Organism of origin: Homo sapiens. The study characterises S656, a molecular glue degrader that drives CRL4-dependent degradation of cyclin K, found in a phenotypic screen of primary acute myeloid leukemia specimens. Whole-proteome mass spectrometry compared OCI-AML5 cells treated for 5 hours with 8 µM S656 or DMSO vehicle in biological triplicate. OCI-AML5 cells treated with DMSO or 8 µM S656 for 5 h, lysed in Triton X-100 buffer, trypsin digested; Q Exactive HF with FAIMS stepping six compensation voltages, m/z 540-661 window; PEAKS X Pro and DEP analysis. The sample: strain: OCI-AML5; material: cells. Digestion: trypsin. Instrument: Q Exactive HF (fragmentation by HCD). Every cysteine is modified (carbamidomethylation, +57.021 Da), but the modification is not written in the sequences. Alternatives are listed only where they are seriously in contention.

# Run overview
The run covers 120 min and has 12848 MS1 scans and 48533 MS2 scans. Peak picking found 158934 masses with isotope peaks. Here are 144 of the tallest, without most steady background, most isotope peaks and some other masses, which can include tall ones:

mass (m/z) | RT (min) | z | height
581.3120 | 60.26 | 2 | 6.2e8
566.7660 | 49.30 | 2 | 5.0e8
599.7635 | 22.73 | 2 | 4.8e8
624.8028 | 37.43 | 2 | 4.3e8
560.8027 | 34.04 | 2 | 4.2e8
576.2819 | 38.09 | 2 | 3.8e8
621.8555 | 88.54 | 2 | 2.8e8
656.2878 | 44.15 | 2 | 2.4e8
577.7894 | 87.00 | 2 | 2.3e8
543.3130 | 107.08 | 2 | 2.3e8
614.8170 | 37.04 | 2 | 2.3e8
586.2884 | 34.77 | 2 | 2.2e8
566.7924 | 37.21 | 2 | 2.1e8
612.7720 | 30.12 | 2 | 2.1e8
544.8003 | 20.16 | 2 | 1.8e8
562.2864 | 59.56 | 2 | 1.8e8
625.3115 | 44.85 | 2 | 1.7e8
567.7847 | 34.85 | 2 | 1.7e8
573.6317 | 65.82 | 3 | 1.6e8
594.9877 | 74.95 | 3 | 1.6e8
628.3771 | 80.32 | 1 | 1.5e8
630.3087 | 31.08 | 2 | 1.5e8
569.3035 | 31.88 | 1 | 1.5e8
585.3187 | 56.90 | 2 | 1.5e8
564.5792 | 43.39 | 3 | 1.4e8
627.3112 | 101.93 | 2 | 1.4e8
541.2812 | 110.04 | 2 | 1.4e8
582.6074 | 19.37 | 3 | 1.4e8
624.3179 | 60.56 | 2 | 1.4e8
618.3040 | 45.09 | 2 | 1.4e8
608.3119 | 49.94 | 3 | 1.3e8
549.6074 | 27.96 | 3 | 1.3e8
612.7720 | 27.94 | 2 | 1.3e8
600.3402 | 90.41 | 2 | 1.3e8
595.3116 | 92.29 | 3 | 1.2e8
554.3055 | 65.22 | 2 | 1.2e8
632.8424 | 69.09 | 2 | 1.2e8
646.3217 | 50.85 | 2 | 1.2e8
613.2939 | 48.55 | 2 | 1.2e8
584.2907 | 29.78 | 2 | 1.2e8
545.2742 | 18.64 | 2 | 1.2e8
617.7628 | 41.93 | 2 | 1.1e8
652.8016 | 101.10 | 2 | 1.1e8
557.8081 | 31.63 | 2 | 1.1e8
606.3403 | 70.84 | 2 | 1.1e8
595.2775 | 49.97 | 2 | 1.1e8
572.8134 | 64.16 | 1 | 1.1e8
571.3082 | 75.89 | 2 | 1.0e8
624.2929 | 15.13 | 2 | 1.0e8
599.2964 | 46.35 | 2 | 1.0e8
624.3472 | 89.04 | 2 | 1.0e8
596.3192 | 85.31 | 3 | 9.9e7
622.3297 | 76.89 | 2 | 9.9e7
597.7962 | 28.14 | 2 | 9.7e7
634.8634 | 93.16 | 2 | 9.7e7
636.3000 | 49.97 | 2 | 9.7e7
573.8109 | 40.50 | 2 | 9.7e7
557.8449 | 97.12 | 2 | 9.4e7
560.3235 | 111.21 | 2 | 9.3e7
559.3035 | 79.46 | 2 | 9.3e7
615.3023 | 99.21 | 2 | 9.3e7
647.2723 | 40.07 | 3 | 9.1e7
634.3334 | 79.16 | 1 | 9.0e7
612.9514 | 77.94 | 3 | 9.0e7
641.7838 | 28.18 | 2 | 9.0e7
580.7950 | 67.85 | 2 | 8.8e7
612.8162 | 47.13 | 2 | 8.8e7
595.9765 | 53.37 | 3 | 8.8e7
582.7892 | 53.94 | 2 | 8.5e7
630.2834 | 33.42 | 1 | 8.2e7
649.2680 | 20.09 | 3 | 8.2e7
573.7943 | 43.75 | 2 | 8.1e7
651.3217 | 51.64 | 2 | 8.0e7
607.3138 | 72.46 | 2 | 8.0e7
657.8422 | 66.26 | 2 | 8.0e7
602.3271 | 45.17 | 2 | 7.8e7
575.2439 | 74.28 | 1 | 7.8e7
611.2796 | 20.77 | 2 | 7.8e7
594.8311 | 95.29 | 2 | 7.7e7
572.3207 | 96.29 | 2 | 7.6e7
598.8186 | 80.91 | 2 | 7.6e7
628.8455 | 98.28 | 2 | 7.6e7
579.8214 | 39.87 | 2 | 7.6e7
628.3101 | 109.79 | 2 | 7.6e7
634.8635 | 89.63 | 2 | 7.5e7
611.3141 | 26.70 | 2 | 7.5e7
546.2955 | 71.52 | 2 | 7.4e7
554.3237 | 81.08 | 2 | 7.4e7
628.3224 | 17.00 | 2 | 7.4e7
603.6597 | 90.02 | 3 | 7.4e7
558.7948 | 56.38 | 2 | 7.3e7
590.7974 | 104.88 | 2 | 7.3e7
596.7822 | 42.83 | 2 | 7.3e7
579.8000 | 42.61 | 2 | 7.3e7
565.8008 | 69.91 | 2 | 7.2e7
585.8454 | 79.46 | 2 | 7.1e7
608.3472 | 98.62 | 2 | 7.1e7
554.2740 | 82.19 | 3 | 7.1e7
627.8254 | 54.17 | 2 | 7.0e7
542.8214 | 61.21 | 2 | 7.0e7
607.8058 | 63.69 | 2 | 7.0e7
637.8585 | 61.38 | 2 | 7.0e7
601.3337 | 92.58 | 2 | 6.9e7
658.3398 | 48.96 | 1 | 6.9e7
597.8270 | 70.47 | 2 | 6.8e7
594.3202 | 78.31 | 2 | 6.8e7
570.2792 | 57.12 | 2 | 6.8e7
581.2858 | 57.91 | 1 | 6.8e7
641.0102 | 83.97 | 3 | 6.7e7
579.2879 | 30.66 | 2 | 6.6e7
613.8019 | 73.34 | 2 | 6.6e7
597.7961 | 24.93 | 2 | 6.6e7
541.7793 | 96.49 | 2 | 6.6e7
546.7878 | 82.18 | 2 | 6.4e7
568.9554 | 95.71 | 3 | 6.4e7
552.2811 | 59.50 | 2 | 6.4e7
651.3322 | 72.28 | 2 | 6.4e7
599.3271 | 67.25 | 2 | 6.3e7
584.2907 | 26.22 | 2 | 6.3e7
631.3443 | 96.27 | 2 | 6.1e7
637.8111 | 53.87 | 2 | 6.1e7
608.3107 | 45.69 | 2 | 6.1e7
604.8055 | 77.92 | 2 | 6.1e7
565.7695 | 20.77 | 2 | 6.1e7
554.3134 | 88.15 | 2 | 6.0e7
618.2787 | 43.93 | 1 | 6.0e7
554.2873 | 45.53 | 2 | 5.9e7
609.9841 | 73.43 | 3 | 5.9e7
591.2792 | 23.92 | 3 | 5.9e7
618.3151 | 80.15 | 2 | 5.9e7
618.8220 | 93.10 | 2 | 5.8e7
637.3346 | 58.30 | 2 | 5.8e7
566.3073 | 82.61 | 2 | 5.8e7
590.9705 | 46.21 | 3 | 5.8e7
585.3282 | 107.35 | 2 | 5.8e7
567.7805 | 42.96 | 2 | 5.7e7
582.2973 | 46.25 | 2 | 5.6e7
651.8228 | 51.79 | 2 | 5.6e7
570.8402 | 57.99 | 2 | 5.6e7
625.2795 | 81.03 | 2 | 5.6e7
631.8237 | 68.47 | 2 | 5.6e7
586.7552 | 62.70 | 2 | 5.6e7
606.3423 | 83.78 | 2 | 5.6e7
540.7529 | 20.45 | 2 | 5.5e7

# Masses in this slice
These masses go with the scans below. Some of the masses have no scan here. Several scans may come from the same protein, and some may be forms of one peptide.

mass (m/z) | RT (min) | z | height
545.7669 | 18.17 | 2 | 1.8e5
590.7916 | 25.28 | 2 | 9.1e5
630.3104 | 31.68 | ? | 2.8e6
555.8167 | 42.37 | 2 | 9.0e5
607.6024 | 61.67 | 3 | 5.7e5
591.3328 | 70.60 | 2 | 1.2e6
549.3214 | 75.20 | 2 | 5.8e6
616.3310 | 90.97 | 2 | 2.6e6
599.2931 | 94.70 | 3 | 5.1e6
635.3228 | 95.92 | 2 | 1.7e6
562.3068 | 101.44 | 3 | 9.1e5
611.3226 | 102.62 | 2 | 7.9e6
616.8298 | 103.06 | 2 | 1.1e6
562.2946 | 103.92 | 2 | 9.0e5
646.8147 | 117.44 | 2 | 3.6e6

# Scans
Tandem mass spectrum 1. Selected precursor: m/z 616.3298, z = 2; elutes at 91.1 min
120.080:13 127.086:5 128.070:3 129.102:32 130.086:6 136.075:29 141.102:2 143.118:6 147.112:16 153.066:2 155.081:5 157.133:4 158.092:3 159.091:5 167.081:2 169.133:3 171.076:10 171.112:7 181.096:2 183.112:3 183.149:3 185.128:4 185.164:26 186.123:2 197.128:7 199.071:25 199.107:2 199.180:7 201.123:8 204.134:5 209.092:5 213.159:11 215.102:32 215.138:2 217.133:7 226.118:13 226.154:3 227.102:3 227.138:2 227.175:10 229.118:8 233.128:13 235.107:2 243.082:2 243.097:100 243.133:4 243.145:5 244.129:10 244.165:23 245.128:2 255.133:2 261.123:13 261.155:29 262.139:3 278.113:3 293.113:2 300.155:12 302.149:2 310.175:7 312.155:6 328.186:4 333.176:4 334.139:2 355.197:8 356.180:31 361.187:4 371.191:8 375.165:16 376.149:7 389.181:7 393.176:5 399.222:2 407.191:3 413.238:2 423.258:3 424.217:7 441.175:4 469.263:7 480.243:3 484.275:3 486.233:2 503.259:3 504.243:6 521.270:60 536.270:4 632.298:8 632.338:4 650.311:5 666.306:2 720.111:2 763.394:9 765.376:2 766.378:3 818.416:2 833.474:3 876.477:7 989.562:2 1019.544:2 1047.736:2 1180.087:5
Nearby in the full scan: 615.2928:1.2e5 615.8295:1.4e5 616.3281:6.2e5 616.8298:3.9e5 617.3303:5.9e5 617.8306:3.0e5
Suggested sequence: [+26.0157]-TDLLLEPYNK
Estimated confidence: good
From: Myosin-9 (MYH9, P35579)
Annotation: 128.070 (b1), 129.102 (y1-18), 130.086 (y1-17), 136.075 (imm Y), 147.112 (y1), 199.107 (int(EP-28)), 199.180 (int(LL-28)), 201.123 (int(DL-28)), 209.092 (int(EP-18)), 215.102 (a2), 215.138 (int(LE-28)), 227.102 (int(EP)), 227.175 (int(LL)), 229.118 (int(DL)), 233.128 (int(PY-28)), 243.097 (b2), 243.133 (int(LE)), 243.145 (y2-18), 244.129 (y2-17), 261.123 (int(PY)), 261.155 (y2), 278.113 (int(YN)), 328.186 (a3), 356.180 (b3), 375.165 (int(PYN)), 407.191 (y3-17), 424.217 (y3), 469.263 (b4), 503.259 (y4-18), 504.243 (y4-17), 521.270 (y4), 632.298 (y5-18), 650.311 (y5), 763.394 (y6), 876.477 (y7), 989.562 (y8)

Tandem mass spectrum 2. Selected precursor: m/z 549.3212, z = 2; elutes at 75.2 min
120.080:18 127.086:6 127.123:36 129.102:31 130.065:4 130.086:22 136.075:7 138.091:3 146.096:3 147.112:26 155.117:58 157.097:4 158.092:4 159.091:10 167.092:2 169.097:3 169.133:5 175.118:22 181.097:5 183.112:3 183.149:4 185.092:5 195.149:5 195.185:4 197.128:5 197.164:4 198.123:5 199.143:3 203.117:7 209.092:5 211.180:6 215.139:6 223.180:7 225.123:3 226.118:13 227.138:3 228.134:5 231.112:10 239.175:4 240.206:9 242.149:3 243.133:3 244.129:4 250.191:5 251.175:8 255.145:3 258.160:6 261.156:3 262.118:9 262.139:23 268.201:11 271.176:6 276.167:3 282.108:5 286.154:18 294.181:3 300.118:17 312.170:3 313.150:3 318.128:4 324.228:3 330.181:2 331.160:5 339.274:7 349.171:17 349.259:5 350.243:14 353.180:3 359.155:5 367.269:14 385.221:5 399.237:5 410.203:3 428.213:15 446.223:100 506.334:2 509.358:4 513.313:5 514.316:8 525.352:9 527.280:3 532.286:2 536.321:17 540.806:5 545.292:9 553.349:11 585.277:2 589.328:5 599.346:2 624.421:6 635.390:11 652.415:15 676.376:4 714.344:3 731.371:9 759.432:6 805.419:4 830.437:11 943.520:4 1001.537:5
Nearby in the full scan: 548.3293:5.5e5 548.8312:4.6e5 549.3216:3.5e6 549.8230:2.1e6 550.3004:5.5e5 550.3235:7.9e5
Suggested sequence: [+26.0157]-KLVWVPSDK
Estimated confidence: good
From: Myosin-9 (MYH9, P35579)
Annotation: 127.123 (a1), 129.102 (y1-18), 130.086 (y1-17), 147.112 (y1), 155.117 (b1), 157.097 (int(PS-28)), 159.091 (imm W), 169.133 (int(VP-28)), 185.092 (int(PS)), 197.128 (int(VP)), 240.206 (a2), 244.129 (y2-18), 250.191 (b2-18), 251.175 (b2-17), 258.160 (int(VW-28)), 262.139 (y2), 268.201 (b2), 282.108 (int(PSD-18)), 286.154 (int(VW)), 300.118 (int(PSD)), 331.160 (y3-18), 339.274 (a3), 349.171 (y3), 349.259 (b3-18), 350.243 (b3-17), 367.269 (b3), 385.221 (int(VWV)), 399.237 (int(LVW)), 428.213 (y4-18), 446.223 (y4), 525.352 (a4), 527.280 (y5-18), 536.321 (b4-17), 540.806 (p-17(2+)), 545.292 (y5), 553.349 (b4), 624.421 (a5), 635.390 (b5-17), 652.415 (b5), 714.344 (y6-17), 731.371 (y6), 830.437 (y7), 943.520 (y8)

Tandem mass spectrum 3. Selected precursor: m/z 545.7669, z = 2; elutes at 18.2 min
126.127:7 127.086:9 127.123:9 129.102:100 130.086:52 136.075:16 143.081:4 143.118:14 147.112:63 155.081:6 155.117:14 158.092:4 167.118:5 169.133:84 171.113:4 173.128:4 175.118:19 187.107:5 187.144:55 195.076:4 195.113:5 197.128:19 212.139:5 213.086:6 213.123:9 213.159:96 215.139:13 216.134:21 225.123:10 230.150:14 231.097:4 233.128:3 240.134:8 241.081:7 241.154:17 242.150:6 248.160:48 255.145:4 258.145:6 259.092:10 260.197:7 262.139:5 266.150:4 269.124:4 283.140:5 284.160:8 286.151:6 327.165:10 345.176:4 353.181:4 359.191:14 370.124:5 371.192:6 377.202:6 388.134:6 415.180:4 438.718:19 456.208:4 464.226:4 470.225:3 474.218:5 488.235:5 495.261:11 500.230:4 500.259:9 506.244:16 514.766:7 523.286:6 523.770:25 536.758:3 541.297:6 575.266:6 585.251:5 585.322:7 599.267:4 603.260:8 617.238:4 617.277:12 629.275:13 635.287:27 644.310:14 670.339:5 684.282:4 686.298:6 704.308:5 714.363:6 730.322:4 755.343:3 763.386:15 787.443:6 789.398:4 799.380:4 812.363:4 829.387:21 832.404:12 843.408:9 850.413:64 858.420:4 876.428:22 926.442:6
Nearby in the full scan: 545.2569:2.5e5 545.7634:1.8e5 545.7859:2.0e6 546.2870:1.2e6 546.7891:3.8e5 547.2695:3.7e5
Suggested sequence: [+26.0157]-TSLKEDEDK
Estimated confidence: fair
From: Cytoskeleton-associated protein 5 (CKAP5, Q14008), if the peptide is right
Annotation: 129.102 (y1-18), 130.086 (y1-17), 147.112 (y1), 187.107 (a2), 262.139 (y2), 284.160 (b5-18(2+)), 438.718 (y7(2+)), 536.758 (p-18(2+)), 585.322 (b5), 617.238 (y5-18), 812.363 (b7-17), 829.387 (b7), 858.420 (y7-18), 876.428 (y7)

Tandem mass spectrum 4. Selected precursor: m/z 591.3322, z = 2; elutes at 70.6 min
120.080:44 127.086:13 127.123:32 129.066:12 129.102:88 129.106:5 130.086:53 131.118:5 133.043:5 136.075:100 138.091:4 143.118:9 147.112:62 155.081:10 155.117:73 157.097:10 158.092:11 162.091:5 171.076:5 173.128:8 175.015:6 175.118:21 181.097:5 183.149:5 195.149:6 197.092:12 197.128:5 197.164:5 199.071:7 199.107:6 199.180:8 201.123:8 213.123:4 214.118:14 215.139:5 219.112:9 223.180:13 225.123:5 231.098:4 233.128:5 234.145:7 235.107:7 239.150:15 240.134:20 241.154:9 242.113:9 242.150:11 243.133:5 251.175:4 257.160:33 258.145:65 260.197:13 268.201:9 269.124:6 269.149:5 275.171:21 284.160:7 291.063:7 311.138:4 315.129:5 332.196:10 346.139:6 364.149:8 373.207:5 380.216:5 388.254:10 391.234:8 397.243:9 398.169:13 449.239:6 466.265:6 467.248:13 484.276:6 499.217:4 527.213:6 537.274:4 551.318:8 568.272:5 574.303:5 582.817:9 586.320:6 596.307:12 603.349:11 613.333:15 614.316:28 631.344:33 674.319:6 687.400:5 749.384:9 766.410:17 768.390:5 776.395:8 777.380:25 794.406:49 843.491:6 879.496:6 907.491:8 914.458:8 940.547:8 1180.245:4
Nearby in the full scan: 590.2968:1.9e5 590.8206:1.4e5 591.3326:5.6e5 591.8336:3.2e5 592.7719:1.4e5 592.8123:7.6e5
Suggested sequence: [+26.0157]-KLESFYIQK
Estimated confidence: good
From: Beta-hexosaminidase subunit beta (HEXB, P07686)
Annotation: 120.080 (imm F), 127.123 (a1), 129.102 (y1-18), 130.086 (y1-17), 136.075 (imm Y), 147.112 (y1), 155.117 (b1), 215.139 (int(LE-28)), 225.123 (int(LE-18)), 235.107 (int(SF)), 242.150 (int(IQ)), 243.133 (int(LE)), 251.175 (b2-17), 257.160 (y2-18), 258.145 (y2-17), 268.201 (b2), 275.171 (y2), 311.138 (int(FY)), 346.139 (int(ESF-18)), 364.149 (int(ESF)), 380.216 (b3-17), 388.254 (y3), 397.243 (b3), 398.169 (int(SFY)), 466.265 (b4-18), 467.248 (b4-17), 484.276 (b4), 527.213 (int(ESFY)), 551.318 (y4), 582.817 (p-17(2+)), 603.349 (a5), 613.333 (b5-18), 614.316 (b5-17), 631.344 (b5), 766.410 (a6), 768.390 (y6-17), 776.395 (b6-18), 777.380 (b6-17), 794.406 (b6), 879.496 (a7), 907.491 (b7), 914.458 (y7)

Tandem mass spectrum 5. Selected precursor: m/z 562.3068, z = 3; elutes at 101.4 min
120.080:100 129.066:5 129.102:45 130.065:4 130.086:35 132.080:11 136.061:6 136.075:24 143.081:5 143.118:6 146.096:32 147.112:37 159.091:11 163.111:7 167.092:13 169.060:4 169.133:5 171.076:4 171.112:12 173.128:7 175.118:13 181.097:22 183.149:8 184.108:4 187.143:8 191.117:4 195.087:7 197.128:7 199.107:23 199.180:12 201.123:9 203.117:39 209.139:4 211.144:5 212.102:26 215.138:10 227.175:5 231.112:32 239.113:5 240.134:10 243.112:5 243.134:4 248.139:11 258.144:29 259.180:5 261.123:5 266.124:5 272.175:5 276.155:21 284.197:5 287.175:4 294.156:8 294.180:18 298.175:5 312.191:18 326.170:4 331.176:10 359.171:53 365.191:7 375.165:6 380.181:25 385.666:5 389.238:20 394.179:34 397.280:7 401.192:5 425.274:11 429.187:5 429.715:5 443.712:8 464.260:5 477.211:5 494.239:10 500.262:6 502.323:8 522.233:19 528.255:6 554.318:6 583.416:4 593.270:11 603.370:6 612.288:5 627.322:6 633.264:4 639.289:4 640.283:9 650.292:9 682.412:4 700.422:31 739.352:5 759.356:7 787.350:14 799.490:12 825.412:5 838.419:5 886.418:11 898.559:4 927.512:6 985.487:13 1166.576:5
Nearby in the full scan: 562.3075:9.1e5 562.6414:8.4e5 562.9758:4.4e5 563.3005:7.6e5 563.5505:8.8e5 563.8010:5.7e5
Suggested sequence: [+26.0157]-FGQYAGHVVPTILEK
Estimated confidence: good
From: Cytoskeleton-associated protein 5 (CKAP5, Q14008)
Annotation: 120.080 (imm F), 129.066 (int(AG)), 129.102 (y1-18), 130.086 (y1-17), 136.075 (imm Y), 146.096 (a1), 147.112 (y1), 167.092 (int(GH-28)), 169.133 (int(VP-28)), 171.112 (int(PT-28)), 181.097 (int(PT-18)), 187.143 (int(TI-28)), 195.087 (int(GH)), 197.128 (int(VP)), 199.107 (int(PT)), 199.180 (int(IL-28)), 203.117 (a2), 215.138 (int(TI)), 227.175 (int(IL)), 231.112 (b2), 243.134 (int(LE)), 258.144 (y2-18), 266.124 (int(AGH)), 276.155 (y2), 294.156 (int(GHV)), 294.180 (int(PTI-18)), 298.175 (int(VPT)), 312.191 (int(PTI)), 331.176 (a3), 359.171 (b3), 365.191 (int(AGHV)), 385.666 (b7-17(2+)), 389.238 (y3), 394.179 (b7(2+)), 425.274 (int(PTIL)), 429.187 (int(YAGH)), 443.712 (b8(2+)), 494.239 (a4), 502.323 (y4), 522.233 (b4), 554.318 (int(PTILE)), 593.270 (b5), 603.370 (y5), 633.264 (b6-17), 650.292 (b6), 682.412 (y6-18), 700.422 (y6), 759.356 (a7), 787.350 (b7), 799.490 (y7), 886.418 (b8), 898.559 (y8), 985.487 (b9)

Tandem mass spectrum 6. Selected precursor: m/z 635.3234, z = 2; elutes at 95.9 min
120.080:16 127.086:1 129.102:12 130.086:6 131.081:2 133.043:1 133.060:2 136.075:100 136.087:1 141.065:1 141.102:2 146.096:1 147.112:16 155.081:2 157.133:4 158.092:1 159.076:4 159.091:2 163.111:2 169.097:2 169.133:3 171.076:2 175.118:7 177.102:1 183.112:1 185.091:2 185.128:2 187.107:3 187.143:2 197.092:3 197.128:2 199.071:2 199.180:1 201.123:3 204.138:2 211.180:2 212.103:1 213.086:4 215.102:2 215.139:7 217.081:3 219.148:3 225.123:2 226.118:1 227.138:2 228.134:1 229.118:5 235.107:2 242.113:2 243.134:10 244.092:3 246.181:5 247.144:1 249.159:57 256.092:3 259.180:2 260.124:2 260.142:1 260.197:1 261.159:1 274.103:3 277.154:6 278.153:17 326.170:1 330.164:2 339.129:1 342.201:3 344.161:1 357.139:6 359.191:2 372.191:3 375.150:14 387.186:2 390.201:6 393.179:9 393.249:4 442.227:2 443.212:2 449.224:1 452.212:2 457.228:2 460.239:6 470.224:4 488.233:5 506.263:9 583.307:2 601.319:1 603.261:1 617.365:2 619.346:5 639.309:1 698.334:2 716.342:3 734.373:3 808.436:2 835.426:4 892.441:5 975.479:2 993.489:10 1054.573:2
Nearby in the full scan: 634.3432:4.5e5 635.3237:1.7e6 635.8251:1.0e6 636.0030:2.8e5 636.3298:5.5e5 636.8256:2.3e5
Suggested sequence: YITGTDILDMK
Estimated confidence: firm
From: Transmembrane emp24 domain-containing protein 5 (TMED5, Q9Y3A6)
Annotation: 129.102 (y1-18), 130.086 (y1-17), 131.081 (int(TG-28)), 136.075 (imm Y), 141.065 (int(TG-18)), 147.112 (y1), 159.076 (int(TG)), 187.143 (int(IT-28)), 197.128 (int(IT-18)), 199.071 (int(TD-18)), 201.123 (int(DI-28)), 215.139 (int(IT)), 217.081 (int(TD)), 229.118 (int(DI)), 242.113 (int(TGT-18)), 249.159 (a2), 256.092 (int(GTD-18)), 260.124 (int(TGT)), 260.142 (y2-18), 274.103 (int(GTD)), 277.154 (b2), 278.153 (y2), 330.164 (int(TDI)), 342.201 (int(DIL)), 375.150 (int(TGTD)), 387.186 (int(GTDI)), 393.179 (y3), 457.228 (int(DILD)), 506.263 (y4), 619.346 (y5), 734.373 (y6), 835.426 (y7), 892.441 (y8), 975.479 (y9-18), 993.489 (y9)

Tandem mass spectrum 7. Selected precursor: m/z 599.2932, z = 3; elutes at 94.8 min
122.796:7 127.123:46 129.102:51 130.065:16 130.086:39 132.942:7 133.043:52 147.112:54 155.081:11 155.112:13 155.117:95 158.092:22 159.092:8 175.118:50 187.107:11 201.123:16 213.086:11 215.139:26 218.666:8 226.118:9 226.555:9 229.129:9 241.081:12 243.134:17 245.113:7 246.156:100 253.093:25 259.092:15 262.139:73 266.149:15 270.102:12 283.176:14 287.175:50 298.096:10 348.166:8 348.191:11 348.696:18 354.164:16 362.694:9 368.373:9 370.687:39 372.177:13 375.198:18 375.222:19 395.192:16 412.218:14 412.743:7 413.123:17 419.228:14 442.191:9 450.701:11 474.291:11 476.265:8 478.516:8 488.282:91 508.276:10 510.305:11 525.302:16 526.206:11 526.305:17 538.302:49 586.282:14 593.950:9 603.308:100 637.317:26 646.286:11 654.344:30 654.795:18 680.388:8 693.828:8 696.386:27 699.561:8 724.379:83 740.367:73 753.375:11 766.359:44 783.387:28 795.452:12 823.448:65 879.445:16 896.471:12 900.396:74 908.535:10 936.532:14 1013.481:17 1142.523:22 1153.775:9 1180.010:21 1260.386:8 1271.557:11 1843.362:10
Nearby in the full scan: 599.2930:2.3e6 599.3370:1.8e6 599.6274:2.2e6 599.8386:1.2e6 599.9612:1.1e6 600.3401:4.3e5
Suggested sequence: [+26.0157]-KQELEEICHDLEAR
Estimated confidence: good
From: Myosin-9 (MYH9, P35579)
Annotation: 127.123 (a1), 133.043 (imm C(cam)), 155.117 (b1), 158.092 (y1-17), 175.118 (y1), 215.139 (int(EL-28)), 229.129 (y2-17), 241.081 (int(EE-18)), 243.134 (int(EL)), 246.156 (y2), 253.093 (int(HD)), 259.092 (int(EE)), 266.149 (b2-17), 270.102 (int(CH-28)), 283.176 (b2), 298.096 (int(CH)), 354.164 (int(ELE-18)), 370.687 (y6(2+)), 372.177 (int(ELE)), 375.198 (y3), 395.192 (b3-17), 412.218 (b3), 413.123 (int(CHD)), 442.191 (y7-17(2+)), 450.701 (y7(2+)), 488.282 (y4), 508.276 (b4-17), 525.302 (b4), 526.206 (int(ICHD)), 586.282 (y5-17), 603.308 (y5), 637.317 (b5-17), 646.286 (b10-17(2+)), 654.344 (b5), 654.795 (b10(2+)), 740.367 (y6), 766.359 (b6-17), 783.387 (b6), 879.445 (b7-17), 896.471 (b7), 900.396 (y7), 1013.481 (y8), 1142.523 (y9), 1271.557 (y10)

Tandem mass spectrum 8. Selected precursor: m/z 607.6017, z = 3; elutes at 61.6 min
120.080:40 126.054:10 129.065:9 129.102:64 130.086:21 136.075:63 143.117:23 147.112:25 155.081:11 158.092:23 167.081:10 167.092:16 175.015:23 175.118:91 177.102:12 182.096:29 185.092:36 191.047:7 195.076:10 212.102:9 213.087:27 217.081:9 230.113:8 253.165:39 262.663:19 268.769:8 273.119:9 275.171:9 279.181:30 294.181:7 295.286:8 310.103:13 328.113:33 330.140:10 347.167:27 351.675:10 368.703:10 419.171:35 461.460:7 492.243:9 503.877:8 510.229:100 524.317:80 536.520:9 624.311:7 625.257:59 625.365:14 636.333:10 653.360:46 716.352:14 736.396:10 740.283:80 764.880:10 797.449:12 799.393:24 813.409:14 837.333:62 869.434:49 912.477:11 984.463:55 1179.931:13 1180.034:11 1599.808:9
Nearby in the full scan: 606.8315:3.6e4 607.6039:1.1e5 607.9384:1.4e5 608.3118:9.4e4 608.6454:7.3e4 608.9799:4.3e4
Suggested sequence: [+26.0157]-IRLDETDDPDDYGDR
Estimated confidence: good
From: Calpain-1 catalytic subunit (CAPN1, P07384)
Annotation: 136.075 (imm Y), 158.092 (y1-17), 175.118 (y1), 185.092 (int(DP-28)), 213.087 (int(DP)), 217.081 (int(TD)), 262.663 (b4(2+)), 273.119 (y2-17), 279.181 (b2-17), 328.113 (int(DDP)), 330.140 (y3-17), 347.167 (y3), 368.703 (b6-18(2+)), 419.171 (y7(2+)), 510.229 (y4), 524.317 (b4), 625.257 (y5), 625.365 (a5), 636.333 (b5-17), 653.360 (b5), 736.396 (b6-18), 740.283 (y6), 837.333 (y7), 869.434 (b7), 984.463 (b8)

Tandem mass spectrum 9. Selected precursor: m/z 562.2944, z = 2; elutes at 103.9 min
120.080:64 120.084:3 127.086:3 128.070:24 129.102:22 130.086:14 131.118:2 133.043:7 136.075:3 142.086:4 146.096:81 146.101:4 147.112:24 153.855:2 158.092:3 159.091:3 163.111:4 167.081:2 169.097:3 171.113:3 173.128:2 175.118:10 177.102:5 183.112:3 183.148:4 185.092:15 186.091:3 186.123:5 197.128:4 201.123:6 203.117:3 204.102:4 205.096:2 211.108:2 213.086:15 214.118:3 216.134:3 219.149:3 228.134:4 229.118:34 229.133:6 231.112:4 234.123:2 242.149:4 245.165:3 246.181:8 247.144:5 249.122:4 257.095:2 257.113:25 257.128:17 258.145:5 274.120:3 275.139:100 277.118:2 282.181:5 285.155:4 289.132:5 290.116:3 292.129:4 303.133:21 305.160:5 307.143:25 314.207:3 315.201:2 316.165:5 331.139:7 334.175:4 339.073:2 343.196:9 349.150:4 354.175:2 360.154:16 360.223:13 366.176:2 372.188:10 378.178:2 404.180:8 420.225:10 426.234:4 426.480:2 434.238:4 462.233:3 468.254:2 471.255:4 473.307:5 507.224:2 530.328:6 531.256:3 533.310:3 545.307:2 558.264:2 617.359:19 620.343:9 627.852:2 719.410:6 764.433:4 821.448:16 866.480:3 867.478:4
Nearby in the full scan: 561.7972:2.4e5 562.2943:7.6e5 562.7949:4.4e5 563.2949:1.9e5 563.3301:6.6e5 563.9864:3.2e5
Suggested sequence: [+26.0157]-EFGFSGLNVK
Estimated confidence: good
From: Cytoskeleton-associated protein 5 (CKAP5, Q14008)
Annotation: 120.080 (imm F), 128.070 (a1), 129.102 (y1-18), 130.086 (y1-17), 147.112 (y1), 246.181 (y2), 258.145 (int(SGL)), 274.120 (int(GFS-18)), 275.139 (a2), 285.155 (int(GLN)), 292.129 (int(GFS)), 303.133 (b2), 343.196 (y3-17), 349.150 (int(GFSG)), 360.154 (b3), 360.223 (y3), 372.188 (int(SGLN)), 473.307 (y4), 507.224 (b4), 530.328 (y5), 617.359 (y6), 764.433 (y7), 821.448 (y8)

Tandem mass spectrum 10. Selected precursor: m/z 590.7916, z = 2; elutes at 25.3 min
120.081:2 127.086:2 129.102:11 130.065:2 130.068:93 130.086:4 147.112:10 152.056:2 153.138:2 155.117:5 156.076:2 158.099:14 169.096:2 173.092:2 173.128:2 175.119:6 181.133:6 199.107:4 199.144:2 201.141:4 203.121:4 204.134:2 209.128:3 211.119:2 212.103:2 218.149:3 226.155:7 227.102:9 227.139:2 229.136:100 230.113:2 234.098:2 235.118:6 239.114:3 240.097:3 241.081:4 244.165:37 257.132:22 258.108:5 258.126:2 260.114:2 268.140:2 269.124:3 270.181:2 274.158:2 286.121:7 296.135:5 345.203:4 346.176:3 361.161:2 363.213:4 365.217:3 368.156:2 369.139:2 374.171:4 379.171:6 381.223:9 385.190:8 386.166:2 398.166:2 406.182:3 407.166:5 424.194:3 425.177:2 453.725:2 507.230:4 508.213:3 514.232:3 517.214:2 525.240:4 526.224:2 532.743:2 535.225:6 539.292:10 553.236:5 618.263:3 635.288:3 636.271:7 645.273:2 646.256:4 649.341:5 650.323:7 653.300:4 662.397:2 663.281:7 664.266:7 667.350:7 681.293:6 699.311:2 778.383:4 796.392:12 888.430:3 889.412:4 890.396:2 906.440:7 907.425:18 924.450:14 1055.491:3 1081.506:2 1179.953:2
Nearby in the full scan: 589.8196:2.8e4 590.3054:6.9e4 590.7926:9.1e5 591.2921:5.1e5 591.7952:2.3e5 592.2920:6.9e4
Suggested sequence: [+26.0157]-VMQEQGTHPK
Estimated confidence: good
From: Myosin-9 (MYH9, P35579)
Annotation: 129.102 (y1-18), 130.086 (y1-17), 147.112 (y1), 211.119 (int(TH-28)), 226.155 (y2-18), 227.139 (y2-17), 229.136 (a2), 230.113 (int(QE-28)), 235.118 (int(HP)), 239.114 (int(TH)), 240.097 (int(QE-18)), 244.165 (y2), 257.132 (b2), 258.108 (int(QE)), 296.135 (int(GTH)), 363.213 (y3-18), 368.156 (int(QEQ-18)), 381.223 (y3), 385.190 (b3), 386.166 (int(QEQ)), 424.194 (int(QGTH)), 453.725 (y8-18(2+)), 514.232 (b4), 539.292 (y5), 649.341 (y6-18), 650.323 (y6-17), 667.350 (y6), 699.311 (b6), 778.383 (y7-18), 796.392 (y7), 906.440 (y8-18), 907.425 (y8-17), 924.450 (y8), 1055.491 (y9)

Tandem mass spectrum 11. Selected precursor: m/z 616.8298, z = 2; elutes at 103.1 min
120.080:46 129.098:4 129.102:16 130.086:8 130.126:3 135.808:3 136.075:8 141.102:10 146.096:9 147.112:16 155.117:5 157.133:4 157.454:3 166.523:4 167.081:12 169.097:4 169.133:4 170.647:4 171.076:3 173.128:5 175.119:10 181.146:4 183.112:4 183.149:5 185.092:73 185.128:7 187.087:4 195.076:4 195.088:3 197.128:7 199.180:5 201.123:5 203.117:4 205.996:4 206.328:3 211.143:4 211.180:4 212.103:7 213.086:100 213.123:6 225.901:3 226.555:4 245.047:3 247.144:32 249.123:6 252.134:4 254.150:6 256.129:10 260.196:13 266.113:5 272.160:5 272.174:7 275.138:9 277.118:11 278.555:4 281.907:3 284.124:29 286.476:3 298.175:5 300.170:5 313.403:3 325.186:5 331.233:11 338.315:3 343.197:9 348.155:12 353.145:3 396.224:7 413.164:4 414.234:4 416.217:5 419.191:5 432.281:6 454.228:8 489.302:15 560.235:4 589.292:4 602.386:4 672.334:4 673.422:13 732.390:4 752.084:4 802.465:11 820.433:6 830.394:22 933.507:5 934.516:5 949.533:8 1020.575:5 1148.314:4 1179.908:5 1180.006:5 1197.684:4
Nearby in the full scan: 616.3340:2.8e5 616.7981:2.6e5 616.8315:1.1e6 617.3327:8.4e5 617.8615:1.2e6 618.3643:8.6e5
Suggested sequence: [+26.0157]-DAAFEALGTALK
Estimated confidence: fair
From: Cytoskeleton-associated protein 5 (CKAP5, Q14008), if the peptide is right
Annotation: 120.080 (imm F), 129.102 (y1-18), 130.086 (y1-17), 147.112 (y1), 157.133 (int(AL-28)), 185.092 (a2), 185.128 (int(AL)), 195.076 (b2-18), 213.086 (b2), 249.123 (int(FE-28)), 254.150 (int(LGT-18)), 256.129 (a3), 260.196 (y2), 266.113 (b3-18), 272.160 (int(LGT)), 277.118 (int(FE)), 284.124 (b3), 331.233 (y3), 343.197 (int(ALGT)), 348.155 (int(AFE)), 419.191 (int(AAFE)), 432.281 (y4), 489.302 (y5), 560.235 (b5), 602.386 (y6), 673.422 (y7), 802.465 (y8), 949.533 (y9), 1020.575 (y10)

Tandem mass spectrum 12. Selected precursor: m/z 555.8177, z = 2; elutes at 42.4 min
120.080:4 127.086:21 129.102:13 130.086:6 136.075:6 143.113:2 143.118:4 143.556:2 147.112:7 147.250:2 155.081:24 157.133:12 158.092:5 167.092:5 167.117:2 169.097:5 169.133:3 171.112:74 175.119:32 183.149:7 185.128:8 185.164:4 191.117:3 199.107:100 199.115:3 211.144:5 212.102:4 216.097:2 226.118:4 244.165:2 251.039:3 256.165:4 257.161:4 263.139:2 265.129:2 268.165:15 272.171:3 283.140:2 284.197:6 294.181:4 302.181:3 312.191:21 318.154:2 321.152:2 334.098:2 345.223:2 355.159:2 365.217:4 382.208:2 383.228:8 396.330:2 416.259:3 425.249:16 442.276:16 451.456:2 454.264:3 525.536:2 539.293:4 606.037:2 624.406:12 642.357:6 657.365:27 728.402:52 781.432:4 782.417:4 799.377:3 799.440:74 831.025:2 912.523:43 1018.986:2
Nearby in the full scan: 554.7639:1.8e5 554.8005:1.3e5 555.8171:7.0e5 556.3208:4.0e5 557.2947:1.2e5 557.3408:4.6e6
Suggested sequence: [+26.0157]-TALAATNPAVR
Estimated confidence: fair
From: Cytoskeleton-associated protein 5 (CKAP5, Q14008), if the peptide is right
Annotation: 157.133 (int(AL-28)), 158.092 (y1-17), 169.097 (int(PA)), 171.112 (a2), 175.119 (y1), 185.128 (int(AL)), 199.107 (b2), 212.102 (int(NP)), 216.097 (int(TN)), 256.165 (int(ALA)), 257.161 (y2-17), 268.165 (int(PAV)), 283.140 (int(NPA)), 284.197 (a3), 294.181 (b3-18), 312.191 (b3), 345.223 (y3), 365.217 (b4-18), 382.208 (int(NPAV)), 383.228 (b4), 425.249 (y4-17), 442.276 (y4), 454.264 (b5), 539.293 (y5-17), 657.365 (y6), 728.402 (y7), 781.432 (y8-18), 782.417 (y8-17), 799.440 (y8), 912.523 (y9)

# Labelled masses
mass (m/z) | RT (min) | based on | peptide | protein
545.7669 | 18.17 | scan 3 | [+26.0157]-TSLKEDEDK (uncertain) | CKAP5, if the peptide is right
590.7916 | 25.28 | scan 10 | [+26.0157]-VMQEQGTHPK | MYH9
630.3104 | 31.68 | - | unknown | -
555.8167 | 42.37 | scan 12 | [+26.0157]-TALAATNPAVR (uncertain) | CKAP5, if the peptide is right
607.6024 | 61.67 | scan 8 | [+26.0157]-IRLDETDDPDDYGDR | CAPN1
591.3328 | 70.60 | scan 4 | [+26.0157]-KLESFYIQK | HEXB
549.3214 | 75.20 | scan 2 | [+26.0157]-KLVWVPSDK | MYH9
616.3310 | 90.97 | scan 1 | [+26.0157]-TDLLLEPYNK | MYH9
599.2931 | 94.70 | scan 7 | [+26.0157]-KQELEEICHDLEAR | MYH9
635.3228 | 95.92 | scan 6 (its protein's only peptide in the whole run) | YITGTDILDMK | TMED5 (rests on one peptide)
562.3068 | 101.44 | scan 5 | [+26.0157]-FGQYAGHVVPTILEK | CKAP5
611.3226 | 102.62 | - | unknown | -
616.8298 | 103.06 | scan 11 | [+26.0157]-DAAFEALGTALK (uncertain) | CKAP5, if the peptide is right
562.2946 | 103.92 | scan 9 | [+26.0157]-EFGFSGLNVK | CKAP5
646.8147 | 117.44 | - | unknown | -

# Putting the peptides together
- Scans 1, 2, 7 and 10: 4 peptides of Myosin-9 (MYH9, P35579). These scans cover residues 30-38, 290-299, 546-555 and 910-923 of its 1960 residues.
- Scans 5 and 9: 2 peptides of Cytoskeleton-associated protein 5 (CKAP5, Q14008). These scans cover residues 355-369 and 745-754 of its 2032 residues. Scans 3, 11 and 12 may belong here too.